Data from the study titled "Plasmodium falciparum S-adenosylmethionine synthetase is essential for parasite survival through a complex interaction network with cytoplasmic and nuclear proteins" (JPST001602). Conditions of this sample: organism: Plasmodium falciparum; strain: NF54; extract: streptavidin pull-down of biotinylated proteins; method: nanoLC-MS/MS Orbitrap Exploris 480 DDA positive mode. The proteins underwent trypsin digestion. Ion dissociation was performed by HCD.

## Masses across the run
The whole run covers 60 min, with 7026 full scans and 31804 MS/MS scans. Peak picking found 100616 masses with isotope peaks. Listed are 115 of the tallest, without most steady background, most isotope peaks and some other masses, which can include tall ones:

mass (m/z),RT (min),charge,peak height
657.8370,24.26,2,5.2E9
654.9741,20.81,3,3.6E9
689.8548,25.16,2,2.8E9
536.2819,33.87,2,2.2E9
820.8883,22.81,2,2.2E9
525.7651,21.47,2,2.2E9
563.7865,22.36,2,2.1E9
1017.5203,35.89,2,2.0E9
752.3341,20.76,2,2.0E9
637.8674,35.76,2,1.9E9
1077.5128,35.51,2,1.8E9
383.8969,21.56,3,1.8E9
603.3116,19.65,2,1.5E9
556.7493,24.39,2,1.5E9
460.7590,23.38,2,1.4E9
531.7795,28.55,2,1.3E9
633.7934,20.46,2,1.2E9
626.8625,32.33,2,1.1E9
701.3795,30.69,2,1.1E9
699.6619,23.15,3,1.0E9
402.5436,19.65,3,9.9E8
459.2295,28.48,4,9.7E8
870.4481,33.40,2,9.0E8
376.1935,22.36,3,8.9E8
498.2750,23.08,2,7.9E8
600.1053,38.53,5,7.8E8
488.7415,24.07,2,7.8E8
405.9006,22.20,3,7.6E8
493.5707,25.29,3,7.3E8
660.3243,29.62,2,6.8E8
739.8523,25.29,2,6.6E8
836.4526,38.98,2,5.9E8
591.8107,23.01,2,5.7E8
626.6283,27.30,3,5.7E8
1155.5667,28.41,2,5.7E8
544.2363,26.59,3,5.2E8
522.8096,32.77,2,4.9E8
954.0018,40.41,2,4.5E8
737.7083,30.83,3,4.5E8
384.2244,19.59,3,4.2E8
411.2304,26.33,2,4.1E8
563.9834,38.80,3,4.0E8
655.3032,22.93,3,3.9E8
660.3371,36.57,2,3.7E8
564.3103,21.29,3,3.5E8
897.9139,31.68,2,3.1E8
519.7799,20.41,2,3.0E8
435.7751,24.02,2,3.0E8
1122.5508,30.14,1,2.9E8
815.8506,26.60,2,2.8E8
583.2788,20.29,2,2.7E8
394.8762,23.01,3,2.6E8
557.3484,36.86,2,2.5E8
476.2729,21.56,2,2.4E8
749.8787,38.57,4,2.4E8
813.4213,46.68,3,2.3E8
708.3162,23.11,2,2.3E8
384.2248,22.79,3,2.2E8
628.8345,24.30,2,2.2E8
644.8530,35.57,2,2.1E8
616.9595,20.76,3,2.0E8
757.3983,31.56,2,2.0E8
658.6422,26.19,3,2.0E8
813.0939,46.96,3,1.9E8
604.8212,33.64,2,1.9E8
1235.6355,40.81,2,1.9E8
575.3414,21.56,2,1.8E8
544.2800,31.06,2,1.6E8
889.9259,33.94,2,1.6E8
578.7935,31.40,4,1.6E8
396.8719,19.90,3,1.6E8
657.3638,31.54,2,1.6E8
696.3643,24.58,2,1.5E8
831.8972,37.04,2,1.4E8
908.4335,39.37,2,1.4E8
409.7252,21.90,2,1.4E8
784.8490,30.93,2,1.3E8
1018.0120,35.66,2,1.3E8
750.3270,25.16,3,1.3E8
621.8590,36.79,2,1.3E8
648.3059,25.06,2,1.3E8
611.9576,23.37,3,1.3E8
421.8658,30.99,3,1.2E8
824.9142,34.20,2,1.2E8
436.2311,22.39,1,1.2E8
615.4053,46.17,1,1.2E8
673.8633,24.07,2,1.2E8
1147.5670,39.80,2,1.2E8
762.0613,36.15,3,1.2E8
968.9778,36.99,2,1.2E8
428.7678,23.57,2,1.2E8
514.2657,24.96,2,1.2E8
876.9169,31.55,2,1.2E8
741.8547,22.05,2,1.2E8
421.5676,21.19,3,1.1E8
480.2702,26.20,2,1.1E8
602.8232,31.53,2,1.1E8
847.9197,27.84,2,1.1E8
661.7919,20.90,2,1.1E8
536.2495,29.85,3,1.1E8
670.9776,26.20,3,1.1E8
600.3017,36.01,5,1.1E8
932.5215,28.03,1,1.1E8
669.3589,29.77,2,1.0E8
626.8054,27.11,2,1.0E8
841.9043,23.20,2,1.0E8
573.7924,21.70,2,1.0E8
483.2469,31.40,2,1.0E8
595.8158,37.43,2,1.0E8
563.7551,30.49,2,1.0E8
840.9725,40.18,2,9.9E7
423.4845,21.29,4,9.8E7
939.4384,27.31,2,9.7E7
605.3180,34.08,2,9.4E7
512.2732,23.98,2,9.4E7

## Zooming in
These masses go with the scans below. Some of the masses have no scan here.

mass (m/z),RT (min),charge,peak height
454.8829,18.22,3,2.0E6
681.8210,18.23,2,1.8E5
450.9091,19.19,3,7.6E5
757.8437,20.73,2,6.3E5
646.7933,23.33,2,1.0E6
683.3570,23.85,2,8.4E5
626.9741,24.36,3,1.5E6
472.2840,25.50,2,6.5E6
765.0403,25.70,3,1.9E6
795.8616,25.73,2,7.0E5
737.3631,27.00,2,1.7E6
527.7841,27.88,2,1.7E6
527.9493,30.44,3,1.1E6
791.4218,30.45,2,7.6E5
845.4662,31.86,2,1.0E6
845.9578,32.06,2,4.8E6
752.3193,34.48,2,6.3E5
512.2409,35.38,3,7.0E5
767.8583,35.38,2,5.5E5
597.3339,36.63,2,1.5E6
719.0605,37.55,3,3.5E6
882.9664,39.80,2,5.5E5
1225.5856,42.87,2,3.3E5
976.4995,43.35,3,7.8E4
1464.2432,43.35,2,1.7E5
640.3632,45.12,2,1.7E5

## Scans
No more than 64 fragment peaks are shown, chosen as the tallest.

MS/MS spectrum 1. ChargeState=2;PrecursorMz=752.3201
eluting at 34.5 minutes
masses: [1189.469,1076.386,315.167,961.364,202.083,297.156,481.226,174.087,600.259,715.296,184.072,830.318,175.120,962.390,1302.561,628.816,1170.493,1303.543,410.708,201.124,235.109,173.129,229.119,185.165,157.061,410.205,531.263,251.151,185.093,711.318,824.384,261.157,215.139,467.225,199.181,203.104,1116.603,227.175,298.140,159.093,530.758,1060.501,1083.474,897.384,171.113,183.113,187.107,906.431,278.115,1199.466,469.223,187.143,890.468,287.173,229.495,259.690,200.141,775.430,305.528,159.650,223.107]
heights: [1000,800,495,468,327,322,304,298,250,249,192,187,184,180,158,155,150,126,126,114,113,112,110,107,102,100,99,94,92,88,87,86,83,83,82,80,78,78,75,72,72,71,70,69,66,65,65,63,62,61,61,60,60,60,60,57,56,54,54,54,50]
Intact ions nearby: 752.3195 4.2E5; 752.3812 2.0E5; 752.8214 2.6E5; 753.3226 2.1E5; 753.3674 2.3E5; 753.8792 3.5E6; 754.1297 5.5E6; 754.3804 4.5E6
What each peak is: y1+ 175.120 | y3+ 469.223 | y4+ 600.259 | y5+ 715.296 | y6+ 830.318 | y7+ 961.364 | y8+ 1076.386 | y9+ 1189.469 | y10+ 1302.561 | b2+ 202.083 | b3+ 315.167 | b2-H2O+ 184.072 | b3-H2O+ 297.156 | b3-NH3+ 298.140 | a2+ 174.087 | a3+ 287.173 | int(SI-CO) 173.129 | int(SI-H2O) 183.113 | int(IL-CO) 199.181 | int(SI) 201.124 | int(IL) 227.175 | int(LD) 229.119
Putative peptide: NSILDMDDMYMR (confident)

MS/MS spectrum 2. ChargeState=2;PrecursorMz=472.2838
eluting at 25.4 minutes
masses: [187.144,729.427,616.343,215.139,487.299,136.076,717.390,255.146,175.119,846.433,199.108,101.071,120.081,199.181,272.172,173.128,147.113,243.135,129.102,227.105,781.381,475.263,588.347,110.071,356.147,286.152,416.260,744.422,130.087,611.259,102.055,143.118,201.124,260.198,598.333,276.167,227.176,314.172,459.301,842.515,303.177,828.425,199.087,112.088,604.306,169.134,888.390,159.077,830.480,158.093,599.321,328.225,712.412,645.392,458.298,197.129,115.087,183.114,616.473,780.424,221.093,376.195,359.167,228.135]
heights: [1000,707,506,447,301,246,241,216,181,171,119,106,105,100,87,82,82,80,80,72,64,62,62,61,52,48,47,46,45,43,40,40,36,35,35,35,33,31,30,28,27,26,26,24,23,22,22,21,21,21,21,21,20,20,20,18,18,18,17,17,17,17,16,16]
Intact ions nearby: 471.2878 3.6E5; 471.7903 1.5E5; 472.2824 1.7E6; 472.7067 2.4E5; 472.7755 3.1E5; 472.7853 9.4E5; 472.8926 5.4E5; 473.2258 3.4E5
What each peak is: y1+ 175.119 | y2+ 303.177 | y3+ 416.260 | y4+ 487.299 | y5+ 616.343 | y6+ 729.427 | y7+ 842.515 | b2+ 215.139 | b3+ 328.225 | y1-NH3+ 158.093 | y2-NH3+ 286.152 | y5-H2O+ 598.333 | y5-NH3+ 599.321 | b2-H2O+ 197.129 | a2+ 187.144 | int(LI-CO) 199.181 | int(LI) 227.176 | int(IE) 243.135 | int(IEA) 314.172 | immonium Q 101.071 | immonium E 102.055 | immonium R-NH3 112.088
Putative peptide: TLIEAIQR (confident)

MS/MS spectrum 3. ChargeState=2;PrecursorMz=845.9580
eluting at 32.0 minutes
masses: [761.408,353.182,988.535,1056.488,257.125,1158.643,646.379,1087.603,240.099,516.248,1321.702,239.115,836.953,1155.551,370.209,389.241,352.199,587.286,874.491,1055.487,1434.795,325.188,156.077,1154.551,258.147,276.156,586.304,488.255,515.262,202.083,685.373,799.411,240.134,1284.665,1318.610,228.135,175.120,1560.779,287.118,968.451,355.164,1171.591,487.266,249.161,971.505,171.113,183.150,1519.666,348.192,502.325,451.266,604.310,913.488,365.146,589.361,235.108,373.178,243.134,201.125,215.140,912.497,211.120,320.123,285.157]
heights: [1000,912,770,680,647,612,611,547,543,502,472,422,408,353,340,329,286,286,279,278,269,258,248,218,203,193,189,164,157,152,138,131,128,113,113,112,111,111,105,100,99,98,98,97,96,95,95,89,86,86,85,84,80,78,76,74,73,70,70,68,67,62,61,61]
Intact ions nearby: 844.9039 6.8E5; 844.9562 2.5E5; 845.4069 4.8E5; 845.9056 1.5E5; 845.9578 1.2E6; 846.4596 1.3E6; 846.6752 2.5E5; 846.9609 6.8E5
What each peak is: y2+ 276.156 | y3+ 389.241 | y4+ 502.325 | y5+ 589.361 | y6+ 646.379 | y7+ 761.408 | y8+ 874.491 | y9+ 988.535 | y10+ 1087.603 | y11+ 1158.643 | y12+ 1321.702 | y13+ 1434.795 | b2+ 257.125 | b3+ 370.209 | b5+ 604.310 | y2-H2O+ 258.147 | y9-NH3+ 971.505 | b2-H2O+ 239.115 | b2-NH3+ 240.099 | b3-H2O+ 352.199 | b3-NH3+ 353.182 | b4-H2O+ 515.262 | b4-NH3+ 516.248 | b5-H2O+ 586.304 | b5-NH3+ 587.286 | b6-H2O+ 685.373 | b7-H2O+ 799.411 | b8-H2O+ 912.497 | b8-NH3+ 913.488 | b12-H2O+ 1284.665 | parent-H2O++ 836.953 | int(AV) 171.113 | int(SI) 201.125 | int(IE-CO) 215.140 | int(NL) 228.135 | int(YA) 235.108 | int(IE) 243.134 | int(AVN) 285.157 | int(LYA) 348.192
Putative peptide: QQLYAVNLN[+0.9840]GSIIEK (confident)

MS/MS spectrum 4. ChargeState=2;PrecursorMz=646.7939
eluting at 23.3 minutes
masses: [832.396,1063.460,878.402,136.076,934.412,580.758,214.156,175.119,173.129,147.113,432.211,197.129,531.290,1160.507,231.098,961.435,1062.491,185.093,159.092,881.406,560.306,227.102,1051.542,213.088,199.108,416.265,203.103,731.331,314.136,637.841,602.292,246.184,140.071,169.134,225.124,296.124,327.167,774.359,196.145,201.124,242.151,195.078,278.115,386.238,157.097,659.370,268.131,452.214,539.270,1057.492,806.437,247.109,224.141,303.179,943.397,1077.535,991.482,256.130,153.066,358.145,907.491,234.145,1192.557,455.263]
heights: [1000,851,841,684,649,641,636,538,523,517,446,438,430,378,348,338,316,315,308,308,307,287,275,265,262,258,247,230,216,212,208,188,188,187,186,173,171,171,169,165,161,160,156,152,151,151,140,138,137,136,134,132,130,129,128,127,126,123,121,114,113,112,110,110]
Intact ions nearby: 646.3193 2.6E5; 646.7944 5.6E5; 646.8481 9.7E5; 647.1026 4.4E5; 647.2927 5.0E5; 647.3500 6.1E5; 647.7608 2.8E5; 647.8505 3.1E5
What each peak is: y1+ 175.119 | y2+ 303.179 | y3+ 416.265 | y4+ 531.290 | y6+ 832.396 | y7+ 961.435 | y8+ 1062.491 | b2+ 231.098 | b2-H2O+ 213.088 | b3-H2O+ 314.136 | a2+ 203.103 | immonium W 159.092
Putative peptide: ETTEWDDLQR (confident)

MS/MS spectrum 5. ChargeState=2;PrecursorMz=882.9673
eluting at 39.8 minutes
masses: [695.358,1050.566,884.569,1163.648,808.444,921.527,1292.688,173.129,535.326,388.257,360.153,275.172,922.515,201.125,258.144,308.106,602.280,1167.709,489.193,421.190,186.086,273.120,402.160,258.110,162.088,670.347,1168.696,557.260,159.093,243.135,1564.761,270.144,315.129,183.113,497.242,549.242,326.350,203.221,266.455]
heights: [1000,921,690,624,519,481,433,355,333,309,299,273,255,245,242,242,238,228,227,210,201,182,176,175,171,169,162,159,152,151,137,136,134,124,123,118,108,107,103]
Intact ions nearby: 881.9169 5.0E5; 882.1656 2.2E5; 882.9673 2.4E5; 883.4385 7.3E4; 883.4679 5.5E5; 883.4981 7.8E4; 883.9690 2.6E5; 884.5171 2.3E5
What each peak is: y2+ 275.172 | y3+ 388.257 | y4+ 535.326 | y5+ 695.358 | y6+ 808.444 | y7+ 921.527 | y8+ 1050.566 | y9+ 1163.648 | y10+ 1292.688 | b2+ 201.125 | b6+ 602.280 | y2-NH3+ 258.144 | b2-H2O+ 183.113 | b3-H2O+ 270.144 | a2+ 173.129 | int(GQ) 186.086 | int(EI) 243.135 | int(QE) 258.110 | int(SGQ) 273.120 | int(C[+57.0215]F) 308.106 | int(GQE) 315.129 | int(SSGQ) 360.153 | int(IC[+57.0215]F) 421.190
Putative peptide: ISSGQEIELIC[+57.0215]FLQK (confident)

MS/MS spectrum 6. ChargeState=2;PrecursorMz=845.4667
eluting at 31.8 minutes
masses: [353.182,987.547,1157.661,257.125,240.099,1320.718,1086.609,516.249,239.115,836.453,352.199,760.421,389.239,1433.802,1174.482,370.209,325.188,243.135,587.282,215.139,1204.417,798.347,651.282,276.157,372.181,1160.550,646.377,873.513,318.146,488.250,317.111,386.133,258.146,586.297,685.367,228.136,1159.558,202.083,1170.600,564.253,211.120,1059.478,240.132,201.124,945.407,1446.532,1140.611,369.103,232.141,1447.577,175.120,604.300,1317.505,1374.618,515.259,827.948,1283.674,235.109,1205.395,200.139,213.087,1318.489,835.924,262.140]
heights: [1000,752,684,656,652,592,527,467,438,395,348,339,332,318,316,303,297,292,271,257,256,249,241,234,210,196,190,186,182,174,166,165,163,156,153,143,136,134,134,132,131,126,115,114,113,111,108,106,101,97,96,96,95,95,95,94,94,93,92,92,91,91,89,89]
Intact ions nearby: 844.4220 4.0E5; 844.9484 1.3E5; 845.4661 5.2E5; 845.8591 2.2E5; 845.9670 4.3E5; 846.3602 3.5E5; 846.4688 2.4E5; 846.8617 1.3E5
Relative to scan 3, this peptide measures about 0.98 Da lighter. The peaks in common include scan 3's b2+, b3+, y2+, y3+ and y6+. Moved by the same mass: that scan's y7+ to 760.421, y8+ to 873.513, y9+ to 987.547, y10+ to 1086.609, y11+ to 1157.661.
What each peak is: y2+ 276.157 | y3+ 389.239 | y6+ 646.377 | y7+ 760.421 | y8+ 873.513 | y9+ 987.547 | y10+ 1086.609 | y11+ 1157.661 | y12+ 1320.718 | y13+ 1433.802 | b2+ 257.125 | b3+ 370.209 | y2-H2O+ 258.146 | b2-H2O+ 239.115 | b2-NH3+ 240.099 | b3-H2O+ 352.199 | b3-NH3+ 353.182 | b4-H2O+ 515.259 | b4-NH3+ 516.249 | b5-H2O+ 586.297 | b5-NH3+ 587.282 | b6-H2O+ 685.367 | b11-H2O+ 1170.600 | b12-H2O+ 1283.674 | parent-H2O++ 836.453 | int(NL-CO) 200.139 | int(SI) 201.124 | int(IE-CO) 215.139 | int(NL) 228.136 | int(YA) 235.109 | int(IE) 243.135
Putative peptide: QQLYAVNLNGSIIEK (confident)

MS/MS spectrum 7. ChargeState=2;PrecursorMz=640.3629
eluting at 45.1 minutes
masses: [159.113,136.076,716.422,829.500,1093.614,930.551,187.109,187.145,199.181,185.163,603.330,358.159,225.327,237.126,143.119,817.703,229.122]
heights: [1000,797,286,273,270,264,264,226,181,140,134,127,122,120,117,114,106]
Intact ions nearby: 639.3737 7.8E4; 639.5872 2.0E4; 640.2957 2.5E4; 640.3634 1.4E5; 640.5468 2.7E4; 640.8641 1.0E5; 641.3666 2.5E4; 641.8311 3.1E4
What each peak is: y5+ 603.330 | y6+ 716.422 | y7+ 829.500 | y8+ 930.551 | y9+ 1093.614 | b2+ 187.109 | a2+ 159.113 | int(LED) 358.159 | immonium Y 136.076
Putative peptide: SVYTILEDLVK (confident)

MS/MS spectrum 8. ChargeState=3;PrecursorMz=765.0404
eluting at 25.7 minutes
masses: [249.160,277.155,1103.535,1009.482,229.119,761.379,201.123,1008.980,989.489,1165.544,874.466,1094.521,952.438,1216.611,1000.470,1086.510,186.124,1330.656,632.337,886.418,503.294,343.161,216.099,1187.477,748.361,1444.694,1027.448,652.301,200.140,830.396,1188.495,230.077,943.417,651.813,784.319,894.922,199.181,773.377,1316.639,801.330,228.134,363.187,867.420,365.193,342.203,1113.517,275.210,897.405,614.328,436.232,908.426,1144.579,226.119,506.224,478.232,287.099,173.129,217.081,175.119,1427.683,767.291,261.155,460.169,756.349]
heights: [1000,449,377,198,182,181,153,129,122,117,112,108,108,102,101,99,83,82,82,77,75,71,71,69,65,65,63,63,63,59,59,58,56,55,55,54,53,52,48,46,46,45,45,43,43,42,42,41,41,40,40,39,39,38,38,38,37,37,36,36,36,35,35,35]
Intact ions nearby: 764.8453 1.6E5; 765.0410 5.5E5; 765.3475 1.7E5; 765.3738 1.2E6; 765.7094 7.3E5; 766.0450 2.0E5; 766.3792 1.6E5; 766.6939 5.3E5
What each peak is: y2+ 275.210 | y4+ 503.294 | y5+ 632.337 | y6+ 761.379 | y7+ 874.466 | y8+ 989.489 | y9+ 1103.535 | y10+ 1216.611 | y11+ 1330.656 | y12+ 1444.694 | y13++ 773.377 | y14++ 830.396 | y15++ 894.922 | y16++ 952.438 | y17++ 1008.980 | b2+ 277.155 | b6+ 748.361 | y5-H2O+ 614.328 | y9-NH3+ 1086.510 | y12-NH3+ 1427.683 | y15-NH3++ 886.418 | y16-H2O++ 943.417 | y17-NH3++ 1000.470 | a2+ 249.160 | int(NI-CO) 200.140 | int(LD-CO) 201.123 | int(NT) 216.099 | int(NI) 228.134 | int(LD) 229.119 | int(ND) 230.077 | int(LLD) 342.203 | int(IND) 343.161 | int(DENT) 460.169 | y17++ 13C 1009.482
Putative peptide: YLLDENTNNINDIEENNKK (confident)

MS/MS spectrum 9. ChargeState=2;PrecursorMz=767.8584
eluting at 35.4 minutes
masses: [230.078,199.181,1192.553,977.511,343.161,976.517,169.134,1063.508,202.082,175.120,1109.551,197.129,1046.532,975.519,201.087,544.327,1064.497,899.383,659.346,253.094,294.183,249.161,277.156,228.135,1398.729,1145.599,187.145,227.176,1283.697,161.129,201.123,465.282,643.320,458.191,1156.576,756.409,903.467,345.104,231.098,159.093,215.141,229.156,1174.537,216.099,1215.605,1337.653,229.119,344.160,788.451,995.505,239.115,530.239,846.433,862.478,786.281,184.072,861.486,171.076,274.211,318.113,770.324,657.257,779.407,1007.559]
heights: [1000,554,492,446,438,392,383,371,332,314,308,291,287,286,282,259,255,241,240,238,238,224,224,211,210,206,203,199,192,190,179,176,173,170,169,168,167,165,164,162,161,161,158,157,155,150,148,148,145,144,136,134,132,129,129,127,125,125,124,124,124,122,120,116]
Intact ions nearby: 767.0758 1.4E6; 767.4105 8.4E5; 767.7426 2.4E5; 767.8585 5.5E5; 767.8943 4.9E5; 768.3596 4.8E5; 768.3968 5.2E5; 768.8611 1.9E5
What each peak is: y2+ 294.183 | y4+ 544.327 | y6+ 788.451 | y8+ 1063.508 | y9+ 1192.553 | b2+ 230.078 | b3+ 343.161 | y2-NH3+ 277.156 | y9-H2O+ 1174.537 | a2+ 202.082
Putative peptide: NDIEC[+57.0215]DMLHIFK (confident)

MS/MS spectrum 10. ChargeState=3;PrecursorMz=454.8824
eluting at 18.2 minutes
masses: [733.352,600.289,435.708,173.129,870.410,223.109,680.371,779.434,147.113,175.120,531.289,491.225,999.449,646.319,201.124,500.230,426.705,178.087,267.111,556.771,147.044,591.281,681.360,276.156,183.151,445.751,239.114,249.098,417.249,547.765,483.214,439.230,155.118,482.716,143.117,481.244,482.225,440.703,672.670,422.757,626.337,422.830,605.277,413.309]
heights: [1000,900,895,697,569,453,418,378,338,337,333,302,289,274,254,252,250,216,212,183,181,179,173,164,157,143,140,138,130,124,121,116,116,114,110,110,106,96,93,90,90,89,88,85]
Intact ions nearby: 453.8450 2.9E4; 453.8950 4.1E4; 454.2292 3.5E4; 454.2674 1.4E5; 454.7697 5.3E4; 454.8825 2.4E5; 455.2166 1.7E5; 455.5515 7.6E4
What each peak is: y1+ 175.120 | y3+ 417.249 | y4+ 531.289 | y5+ 646.319 | y6+ 733.352 | y7+ 870.410 | y7++ 435.708 | y8+ 999.449 | y8++ 500.230 | y9++ 556.771 | y10++ 600.289 | y7-H2O++ 426.705 | y8-H2O++ 491.225 | y9-H2O++ 547.765 | y10-H2O++ 591.281 | a2+ 223.109 | int(SL-CO) 173.129 | int(SL) 201.124 | int(EH-CO) 239.114 | int(EH-H2O) 249.098 | int(EH) 267.111
Putative peptide: YSLEHSDNIER (confident)

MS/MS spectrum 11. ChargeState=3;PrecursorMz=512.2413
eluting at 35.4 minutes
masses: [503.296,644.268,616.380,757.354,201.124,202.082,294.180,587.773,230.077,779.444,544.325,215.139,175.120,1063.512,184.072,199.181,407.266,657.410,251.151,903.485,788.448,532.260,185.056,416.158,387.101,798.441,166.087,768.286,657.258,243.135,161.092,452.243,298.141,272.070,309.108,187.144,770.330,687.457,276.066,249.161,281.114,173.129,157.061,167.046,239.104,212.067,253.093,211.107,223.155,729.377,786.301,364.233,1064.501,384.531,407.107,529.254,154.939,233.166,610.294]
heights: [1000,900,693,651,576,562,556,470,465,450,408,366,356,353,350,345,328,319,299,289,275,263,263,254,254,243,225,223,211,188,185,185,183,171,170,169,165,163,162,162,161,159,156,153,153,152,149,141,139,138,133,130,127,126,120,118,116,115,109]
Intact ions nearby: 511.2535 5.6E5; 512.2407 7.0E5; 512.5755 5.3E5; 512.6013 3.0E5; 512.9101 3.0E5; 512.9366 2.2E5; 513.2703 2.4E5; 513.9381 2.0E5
The same neutral mass as scan 9, in a different charge state and at about the same time. The peaks in common include scan 9's b2+, y2+, y4+, y6+ and y8+.
What each peak is: y2+ 294.180 | y3+ 407.266 | y4+ 544.325 | y5+ 657.410 | y6+ 788.448 | y7+ 903.485 | y7++ 452.243 | y8+ 1063.512 | y8++ 532.260 | b2+ 230.077 | y9-H2O++ 587.773 | b2-H2O+ 212.067 | a2+ 202.082 | int(LHI) 364.233 | int(C[+57.0215]DM) 407.107
Putative peptide: NDIEC[+57.0215]DMLHIFK (confident)
Probable co-eluting peptide: HDYLDIYLTNLR [z=3] - y1+ 175.120 | b2+ 253.093 | b3+ 416.158 | y4+ 503.296 | y5+ 616.380 | b5+ 644.268 | b6+ 757.354 | y6+ 779.444

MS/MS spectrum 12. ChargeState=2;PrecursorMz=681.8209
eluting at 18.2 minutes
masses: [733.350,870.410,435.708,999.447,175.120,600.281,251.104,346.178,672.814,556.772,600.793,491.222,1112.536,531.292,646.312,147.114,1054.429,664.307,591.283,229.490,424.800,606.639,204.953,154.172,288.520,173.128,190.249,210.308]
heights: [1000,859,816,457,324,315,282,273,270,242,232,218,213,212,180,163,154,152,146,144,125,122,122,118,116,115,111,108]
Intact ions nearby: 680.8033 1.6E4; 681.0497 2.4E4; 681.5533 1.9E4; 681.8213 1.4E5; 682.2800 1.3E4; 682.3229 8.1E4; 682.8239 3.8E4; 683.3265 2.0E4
The same neutral mass as scan 10, in a different charge state and at about the same time. Recurring here: scan 10's y4+, y5+, y6+, y7+, y7++, y8+, y9++ and y10++.
What each peak is: y1+ 175.120 | y4+ 531.292 | y5+ 646.312 | y6+ 733.350 | y7+ 870.410 | y7++ 435.708 | y8+ 999.447 | y9+ 1112.536 | y9++ 556.772 | y10++ 600.281 | b2+ 251.104 | y8-H2O++ 491.222 | y10-H2O++ 591.283 | b3-H2O+ 346.178 | parent-H2O++ 672.814
Putative peptide: YSLEHSDNIER (confident)

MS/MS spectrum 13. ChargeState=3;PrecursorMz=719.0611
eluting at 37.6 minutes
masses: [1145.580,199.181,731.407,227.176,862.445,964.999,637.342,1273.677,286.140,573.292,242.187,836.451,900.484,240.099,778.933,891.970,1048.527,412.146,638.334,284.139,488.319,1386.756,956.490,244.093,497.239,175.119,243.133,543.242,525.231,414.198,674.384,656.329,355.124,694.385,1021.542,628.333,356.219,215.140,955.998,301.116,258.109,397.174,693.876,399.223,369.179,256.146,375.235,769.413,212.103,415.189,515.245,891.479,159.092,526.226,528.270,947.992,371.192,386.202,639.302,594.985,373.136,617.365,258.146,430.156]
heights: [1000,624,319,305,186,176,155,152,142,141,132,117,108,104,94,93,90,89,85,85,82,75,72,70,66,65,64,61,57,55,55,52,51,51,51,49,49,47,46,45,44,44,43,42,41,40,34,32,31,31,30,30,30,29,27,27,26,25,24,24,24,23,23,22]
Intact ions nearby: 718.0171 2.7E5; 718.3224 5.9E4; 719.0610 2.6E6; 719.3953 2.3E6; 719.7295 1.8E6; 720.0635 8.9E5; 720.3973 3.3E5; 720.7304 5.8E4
What each peak is: none made
Putative peptide: no peptide assigned

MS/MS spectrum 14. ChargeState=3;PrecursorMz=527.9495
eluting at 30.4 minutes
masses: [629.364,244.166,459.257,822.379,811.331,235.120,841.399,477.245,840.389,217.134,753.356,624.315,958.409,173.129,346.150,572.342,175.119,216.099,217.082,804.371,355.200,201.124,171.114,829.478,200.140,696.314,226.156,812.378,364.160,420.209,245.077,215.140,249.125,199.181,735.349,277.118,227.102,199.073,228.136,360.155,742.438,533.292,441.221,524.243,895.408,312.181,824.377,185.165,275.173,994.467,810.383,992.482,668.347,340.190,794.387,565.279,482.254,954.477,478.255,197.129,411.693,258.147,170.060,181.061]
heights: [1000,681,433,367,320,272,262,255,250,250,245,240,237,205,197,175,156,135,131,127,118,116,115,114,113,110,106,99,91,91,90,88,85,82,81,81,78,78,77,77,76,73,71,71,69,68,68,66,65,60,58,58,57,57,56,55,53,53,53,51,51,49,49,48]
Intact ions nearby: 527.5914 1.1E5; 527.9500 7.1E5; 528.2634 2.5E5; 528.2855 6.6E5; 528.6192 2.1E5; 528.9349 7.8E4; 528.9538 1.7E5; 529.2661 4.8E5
What each peak is: y2+ 244.166 | y4+ 459.257 | y5+ 572.342 | y6+ 629.364 | y7+ 742.438 | y8+ 829.478 | b2+ 235.120 | b3+ 364.160 | b4+ 477.245 | b5+ 624.315 | b6+ 753.356 | b7+ 840.389 | y2-H2O+ 226.156 | y3-NH3+ 355.200 | b3-H2O+ 346.150 | b6-H2O+ 735.349 | b7-H2O+ 822.379 | b7-H2O++ 411.693 | b9-H2O+ 992.482 | int(LG) 171.114 | int(SL-CO) 173.129 | int(ES-H2O) 199.073 | int(SL) 201.124 | int(SQ) 216.099 | int(ES) 217.082 | int(PE) 227.102 | int(FE-CO) 249.125 | int(SLG) 258.147 | int(FE) 277.118 | int(PEI) 340.190 | b7+ 13C 841.399
Putative peptide: HPEIFESLGISQPK (confident)

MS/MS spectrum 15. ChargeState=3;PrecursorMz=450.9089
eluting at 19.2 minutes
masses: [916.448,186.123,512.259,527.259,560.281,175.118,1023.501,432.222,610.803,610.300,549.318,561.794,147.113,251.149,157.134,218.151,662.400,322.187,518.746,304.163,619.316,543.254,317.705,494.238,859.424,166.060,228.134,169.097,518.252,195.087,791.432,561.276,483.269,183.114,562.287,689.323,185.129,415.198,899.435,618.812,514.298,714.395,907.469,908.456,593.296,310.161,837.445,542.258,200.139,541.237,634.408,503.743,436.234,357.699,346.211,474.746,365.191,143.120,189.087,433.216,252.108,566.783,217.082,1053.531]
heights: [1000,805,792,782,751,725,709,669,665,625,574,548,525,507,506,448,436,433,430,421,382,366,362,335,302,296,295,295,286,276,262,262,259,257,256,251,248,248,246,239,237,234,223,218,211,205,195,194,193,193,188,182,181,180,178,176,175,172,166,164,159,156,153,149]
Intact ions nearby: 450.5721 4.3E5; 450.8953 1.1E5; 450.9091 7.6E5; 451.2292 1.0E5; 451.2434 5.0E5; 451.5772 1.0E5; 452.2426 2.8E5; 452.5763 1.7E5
What each peak is: y1+ 175.118 | y2+ 304.163 | y3+ 432.222 | y4+ 560.281 | y5+ 689.323 | y7+ 859.424 | y8+ 916.448 | y9++ 527.259 | y11++ 619.316 | b2+ 185.129 | b6+ 549.318 | b7+ 662.400 | b8+ 791.432 | y3-NH3+ 415.198 | y4-H2O+ 542.258 | y4-NH3+ 543.254 | y8-NH3+ 899.435 | y9-H2O++ 518.252 | y9-NH3++ 518.746 | y11-NH3++ 610.803 | a2+ 157.134 | a7+ 634.408 | int(HG) 195.087 | int(GGL) 228.134 | int(IH) 251.149 | int(HGG) 252.108 | int(AIH) 322.187 | int(IHGG) 365.191
Putative peptide: IAIHGGLEQQER (confident)

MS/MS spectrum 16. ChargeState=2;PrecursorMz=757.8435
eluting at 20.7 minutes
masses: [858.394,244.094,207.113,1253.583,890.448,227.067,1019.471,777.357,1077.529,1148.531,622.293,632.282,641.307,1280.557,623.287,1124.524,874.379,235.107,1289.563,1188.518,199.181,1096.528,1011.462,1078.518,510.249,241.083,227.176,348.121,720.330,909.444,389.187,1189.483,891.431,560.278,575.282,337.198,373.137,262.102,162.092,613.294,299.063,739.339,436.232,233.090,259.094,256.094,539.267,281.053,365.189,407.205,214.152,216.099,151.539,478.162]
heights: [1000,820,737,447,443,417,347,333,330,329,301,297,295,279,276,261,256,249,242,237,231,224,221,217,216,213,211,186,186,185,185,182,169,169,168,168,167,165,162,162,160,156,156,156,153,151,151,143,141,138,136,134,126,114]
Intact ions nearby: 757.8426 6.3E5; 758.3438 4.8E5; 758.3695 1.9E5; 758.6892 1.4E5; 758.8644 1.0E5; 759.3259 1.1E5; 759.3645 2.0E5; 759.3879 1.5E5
What each peak is: y2+ 262.102 | y8+ 874.379 | y12+ 1280.557 | b2+ 235.107 | b6+ 641.307 | b10+ 1011.462 | b11+ 1124.524 | b12+ 1253.583 | y2-H2O+ 244.094 | y3-H2O+ 373.137 | y12-NH3++ 632.282 | b6-H2O+ 623.287 | a2+ 207.113 | int(PATH) 407.205
Putative peptide: FSPATHPSEGLEEN (leaning)

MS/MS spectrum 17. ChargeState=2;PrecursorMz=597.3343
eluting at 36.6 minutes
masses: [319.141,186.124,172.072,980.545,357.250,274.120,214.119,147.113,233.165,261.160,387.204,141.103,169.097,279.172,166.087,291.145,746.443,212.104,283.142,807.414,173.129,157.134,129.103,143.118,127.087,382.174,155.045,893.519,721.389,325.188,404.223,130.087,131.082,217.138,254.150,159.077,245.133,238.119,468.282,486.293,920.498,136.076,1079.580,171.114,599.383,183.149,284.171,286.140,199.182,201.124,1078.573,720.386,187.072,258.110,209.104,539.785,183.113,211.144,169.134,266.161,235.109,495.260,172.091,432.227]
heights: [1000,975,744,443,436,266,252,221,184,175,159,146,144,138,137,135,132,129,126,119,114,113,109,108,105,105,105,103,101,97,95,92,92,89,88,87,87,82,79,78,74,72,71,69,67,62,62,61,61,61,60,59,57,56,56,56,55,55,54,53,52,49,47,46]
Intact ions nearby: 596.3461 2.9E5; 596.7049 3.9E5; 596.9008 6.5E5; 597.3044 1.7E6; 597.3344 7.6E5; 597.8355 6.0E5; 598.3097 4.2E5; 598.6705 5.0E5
What each peak is: y1+ 147.113 | y3+ 357.250 | y4+ 486.293 | y5+ 599.383 | y6+ 746.443 | y7+ 893.519 | y8+ 980.545 | b2+ 214.119 | y1-H2O+ 129.103 | y1-NH3+ 130.087 | y4-H2O+ 468.282 | b3-H2O+ 283.142 | a2+ 186.124 | int(SFF) 382.174 | int(SFFI) 495.260
Putative peptide: NVSFFIEPIK (confident)

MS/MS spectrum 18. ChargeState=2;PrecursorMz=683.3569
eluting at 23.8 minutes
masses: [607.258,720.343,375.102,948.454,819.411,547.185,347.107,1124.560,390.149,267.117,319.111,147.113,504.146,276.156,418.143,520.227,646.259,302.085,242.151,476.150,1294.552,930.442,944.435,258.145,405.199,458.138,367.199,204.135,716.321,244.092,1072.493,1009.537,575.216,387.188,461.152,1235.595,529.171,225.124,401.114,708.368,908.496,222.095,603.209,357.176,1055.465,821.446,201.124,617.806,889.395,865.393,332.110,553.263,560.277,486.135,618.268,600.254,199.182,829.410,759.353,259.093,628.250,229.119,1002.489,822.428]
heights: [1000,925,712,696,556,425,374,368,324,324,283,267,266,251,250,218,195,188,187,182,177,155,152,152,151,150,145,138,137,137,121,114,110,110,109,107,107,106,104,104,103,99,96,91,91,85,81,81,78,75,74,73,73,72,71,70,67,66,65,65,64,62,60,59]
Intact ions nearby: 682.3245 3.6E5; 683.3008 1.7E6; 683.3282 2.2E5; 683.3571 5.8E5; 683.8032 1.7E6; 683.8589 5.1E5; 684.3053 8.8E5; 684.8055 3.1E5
What each peak is: y1+ 147.113 | y2+ 204.135 | y3+ 367.199 | y6+ 708.368 | y7+ 821.446 | y8+ 908.496 | y9+ 1009.537 | y10+ 1124.560 | b2+ 242.151 | b3+ 357.176 | y11-NH3+ 1235.595 | y11-H2O++ 617.806 | b2-NH3+ 225.124
Putative peptide: IQDTSLNNIYGK (confident)

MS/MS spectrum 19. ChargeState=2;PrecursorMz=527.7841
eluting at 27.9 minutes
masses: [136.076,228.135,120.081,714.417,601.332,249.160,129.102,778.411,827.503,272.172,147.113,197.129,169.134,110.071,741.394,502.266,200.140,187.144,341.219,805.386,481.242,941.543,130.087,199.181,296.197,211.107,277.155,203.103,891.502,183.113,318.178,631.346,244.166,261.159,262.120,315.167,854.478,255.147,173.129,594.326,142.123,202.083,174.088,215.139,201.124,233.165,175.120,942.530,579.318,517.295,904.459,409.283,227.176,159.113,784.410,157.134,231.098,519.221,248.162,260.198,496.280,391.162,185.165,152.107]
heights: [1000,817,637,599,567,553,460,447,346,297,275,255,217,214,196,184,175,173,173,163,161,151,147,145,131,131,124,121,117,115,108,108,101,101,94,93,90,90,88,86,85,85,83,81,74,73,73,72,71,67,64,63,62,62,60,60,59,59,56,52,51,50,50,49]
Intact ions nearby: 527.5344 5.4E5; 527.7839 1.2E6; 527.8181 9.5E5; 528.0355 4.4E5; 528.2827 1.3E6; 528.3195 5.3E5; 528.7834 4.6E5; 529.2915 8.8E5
What each peak is: y1+ 147.113 | y2+ 260.198 | y4+ 517.295 | y5+ 631.346 | y6+ 778.411 | y7+ 891.502 | b2+ 277.155 | y1-H2O+ 129.102 | y1-NH3+ 130.087 | a2+ 249.160 | int(FNE) 391.162 | int(FNEQ) 519.221 | immonium F 120.081 | immonium Y 136.076
Putative peptide: YLFNEQLK (confident)

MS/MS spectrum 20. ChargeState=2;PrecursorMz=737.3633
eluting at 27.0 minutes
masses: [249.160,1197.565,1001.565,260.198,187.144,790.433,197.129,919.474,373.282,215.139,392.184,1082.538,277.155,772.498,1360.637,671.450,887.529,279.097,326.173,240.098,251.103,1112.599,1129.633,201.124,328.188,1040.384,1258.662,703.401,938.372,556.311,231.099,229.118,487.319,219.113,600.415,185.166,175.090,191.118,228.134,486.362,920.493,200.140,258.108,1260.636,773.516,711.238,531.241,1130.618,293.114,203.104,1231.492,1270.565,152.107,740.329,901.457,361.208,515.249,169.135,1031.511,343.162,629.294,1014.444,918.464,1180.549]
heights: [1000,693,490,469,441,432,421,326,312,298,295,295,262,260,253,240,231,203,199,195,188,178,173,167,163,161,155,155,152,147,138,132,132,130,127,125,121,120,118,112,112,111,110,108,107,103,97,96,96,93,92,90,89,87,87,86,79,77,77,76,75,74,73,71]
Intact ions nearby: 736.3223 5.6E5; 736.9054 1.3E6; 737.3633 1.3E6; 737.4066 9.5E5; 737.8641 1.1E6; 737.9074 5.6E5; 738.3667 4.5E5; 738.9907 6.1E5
What each peak is: y2+ 260.198 | y3+ 373.282 | y6+ 703.401 | y7+ 790.433 | y8+ 919.474 | y9+ 1082.538 | y10+ 1197.565 | y11+ 1360.637 | b2+ 277.155 | b3+ 392.184 | y8-H2O+ 901.457 | y10-NH3+ 1180.549 | a2+ 249.160
Putative peptide: IYDYESSENLIK (confident)
Probable co-eluting peptide: LTEQNDTANIILK [z=2] - b2+ 215.139 | y6+ 671.450 | y7+ 772.498 | y9+ 1001.565 | y11+ 1258.662

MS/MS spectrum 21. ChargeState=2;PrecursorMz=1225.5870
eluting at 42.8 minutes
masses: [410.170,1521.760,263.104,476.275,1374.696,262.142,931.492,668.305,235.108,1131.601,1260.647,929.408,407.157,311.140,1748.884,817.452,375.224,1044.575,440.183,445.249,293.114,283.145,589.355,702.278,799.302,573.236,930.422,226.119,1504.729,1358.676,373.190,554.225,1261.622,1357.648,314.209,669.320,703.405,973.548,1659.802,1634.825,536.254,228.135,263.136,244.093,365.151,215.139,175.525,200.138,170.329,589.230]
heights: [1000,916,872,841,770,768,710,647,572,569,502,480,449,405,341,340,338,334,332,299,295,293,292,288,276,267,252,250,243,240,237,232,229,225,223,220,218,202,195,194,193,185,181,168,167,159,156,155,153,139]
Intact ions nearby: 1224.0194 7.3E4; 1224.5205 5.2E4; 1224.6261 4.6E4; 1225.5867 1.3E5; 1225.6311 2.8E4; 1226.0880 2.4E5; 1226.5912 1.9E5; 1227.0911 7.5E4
What each peak is: y2+ 262.142 | y3+ 375.224 | y4+ 476.275 | y5+ 589.355 | y6+ 703.405 | y7+ 817.452 | y8+ 931.492 | y9+ 1044.575 | y10+ 1131.601 | y11+ 1260.647 | y12+ 1374.696 | y13+ 1521.760 | y14+ 1634.825 | y15+ 1748.884 | b2+ 263.104 | b3+ 410.170 | b4+ 573.236 | b5+ 702.278 | b7+ 929.408 | y12-NH3+ 1357.648 | y13-NH3+ 1504.729 | b6-NH3+ 799.302 | a2+ 235.108 | int(NL-CO) 200.138 | int(LT) 215.139 | int(NL) 228.135 | int(EN) 244.093 | int(FY-CO) 283.145 | int(YE) 293.114 | int(FY) 311.140 | int(YEN) 407.157 | int(FYE) 440.183 | int(FYEN) 554.225
Putative peptide: DFFYENLFNESINNNLTIDK (confident)

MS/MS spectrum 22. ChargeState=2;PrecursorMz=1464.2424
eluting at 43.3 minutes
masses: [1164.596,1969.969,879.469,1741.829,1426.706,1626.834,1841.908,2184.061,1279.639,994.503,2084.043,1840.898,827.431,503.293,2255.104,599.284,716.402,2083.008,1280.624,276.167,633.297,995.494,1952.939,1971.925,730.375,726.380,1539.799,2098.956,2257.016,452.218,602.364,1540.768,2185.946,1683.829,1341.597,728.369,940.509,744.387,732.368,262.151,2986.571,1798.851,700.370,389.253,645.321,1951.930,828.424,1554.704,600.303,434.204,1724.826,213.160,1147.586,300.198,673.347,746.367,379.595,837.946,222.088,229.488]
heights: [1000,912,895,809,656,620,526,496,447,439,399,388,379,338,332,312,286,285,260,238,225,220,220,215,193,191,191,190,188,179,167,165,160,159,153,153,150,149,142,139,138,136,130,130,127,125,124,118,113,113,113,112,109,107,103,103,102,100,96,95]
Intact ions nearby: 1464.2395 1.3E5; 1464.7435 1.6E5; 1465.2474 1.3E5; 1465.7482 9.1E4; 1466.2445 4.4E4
What each peak is: y2+ 276.167 | y3+ 389.253 | y4+ 503.293 | y5+ 602.364 | y6+ 716.402 | y7+ 879.469 | y8+ 994.503 | y10+ 1164.596 | y11+ 1279.639 | y12+ 1426.706 | y13+ 1539.799 | y14+ 1626.834 | y15+ 1741.829 | y16+ 1840.898 | y17+ 1969.969 | y18+ 2083.008 | y19+ 2184.061 | y20+ 2255.104 | b2+ 213.160 | b3+ 300.198 | b7+ 673.347 | b8+ 744.387 | y10-NH3+ 1147.586 | y15-NH3+ 1724.826 | y17-H2O+ 1951.930 | y17-NH3+ 1952.939 | b8-H2O+ 726.380 | b9-H2O+ 827.431 | b9-NH3+ 828.424 | b10-H2O+ 940.509 | y16+ 13C 1841.908
Putative peptide: VLSSSAQATIEVDSLFDGIDYNVNITR (confident)

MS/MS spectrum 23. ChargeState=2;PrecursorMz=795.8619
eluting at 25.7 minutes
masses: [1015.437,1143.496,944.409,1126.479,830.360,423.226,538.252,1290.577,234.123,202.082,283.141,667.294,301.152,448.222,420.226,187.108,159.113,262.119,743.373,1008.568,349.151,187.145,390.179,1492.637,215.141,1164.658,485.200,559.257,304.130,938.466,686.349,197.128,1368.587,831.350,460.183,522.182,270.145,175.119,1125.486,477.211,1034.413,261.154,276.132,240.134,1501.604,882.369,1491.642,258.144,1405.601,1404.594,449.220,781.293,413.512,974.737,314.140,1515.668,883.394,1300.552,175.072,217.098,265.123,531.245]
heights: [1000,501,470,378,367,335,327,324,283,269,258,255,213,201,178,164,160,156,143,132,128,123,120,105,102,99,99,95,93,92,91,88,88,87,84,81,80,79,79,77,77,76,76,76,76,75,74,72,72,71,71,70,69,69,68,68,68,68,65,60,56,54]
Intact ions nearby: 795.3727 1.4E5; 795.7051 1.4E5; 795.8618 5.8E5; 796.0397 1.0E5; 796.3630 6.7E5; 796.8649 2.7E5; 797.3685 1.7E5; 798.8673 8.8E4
What each peak is: y3+ 423.226 | y4+ 538.252 | y5+ 667.294 | y6+ 830.360 | y7+ 944.409 | y8+ 1015.437 | y9+ 1143.496 | y10+ 1290.577 | y11+ 1404.594 | y12+ 1491.642 | b2+ 187.108 | b3+ 301.152 | b4+ 448.222 | y2-H2O+ 258.144 | y9-H2O+ 1125.486 | y9-NH3+ 1126.479 | b3-H2O+ 283.141 | b5-NH3+ 559.257 | a2+ 159.113 | a4+ 420.226 | int(SN) 202.082 | int(NF-CO) 234.123 | int(NF) 262.119 | int(FQ) 276.132 | int(SNF) 349.151 | int(NFQ) 390.179 | int(SNFQ) 477.211 | int(NYED) 522.182 | y11+ 13C 1405.601 | y12+ 13C 1492.637
Putative peptide: VSNFQANYEDFEK (confident)

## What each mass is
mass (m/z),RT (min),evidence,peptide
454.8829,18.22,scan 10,YSLEHSDNIER
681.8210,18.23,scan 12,YSLEHSDNIER
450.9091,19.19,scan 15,IAIHGGLEQQER
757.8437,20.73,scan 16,FSPATHPSEGLEEN (uncertain)
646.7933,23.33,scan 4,ETTEWDDLQR
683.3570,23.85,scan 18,IQDTSLNNIYGK
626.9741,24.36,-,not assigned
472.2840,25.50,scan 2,TLIEAIQR
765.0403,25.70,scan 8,YLLDENTNNINDIEENNKK
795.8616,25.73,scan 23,VSNFQANYEDFEK
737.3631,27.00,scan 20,IYDYESSENLIK
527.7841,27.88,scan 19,YLFNEQLK
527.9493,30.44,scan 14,HPEIFESLGISQPK
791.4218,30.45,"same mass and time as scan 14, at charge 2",HPEIFESLGISQPK
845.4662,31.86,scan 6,QQLYAVNLNGSIIEK
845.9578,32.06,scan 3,QQLYAVNLN[+0.9840]GSIIEK
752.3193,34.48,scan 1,NSILDMDDMYMR
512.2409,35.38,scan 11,NDIEC[+57.0215]DMLHIFK
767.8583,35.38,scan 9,NDIEC[+57.0215]DMLHIFK
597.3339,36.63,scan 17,NVSFFIEPIK
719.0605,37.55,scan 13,not assigned
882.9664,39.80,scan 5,ISSGQEIELIC[+57.0215]FLQK
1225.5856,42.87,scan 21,DFFYENLFNESINNNLTIDK
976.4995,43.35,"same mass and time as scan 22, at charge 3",VLSSSAQATIEVDSLFDGIDYNVNITR
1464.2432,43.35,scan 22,VLSSSAQATIEVDSLFDGIDYNVNITR
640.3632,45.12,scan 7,SVYTILEDLVK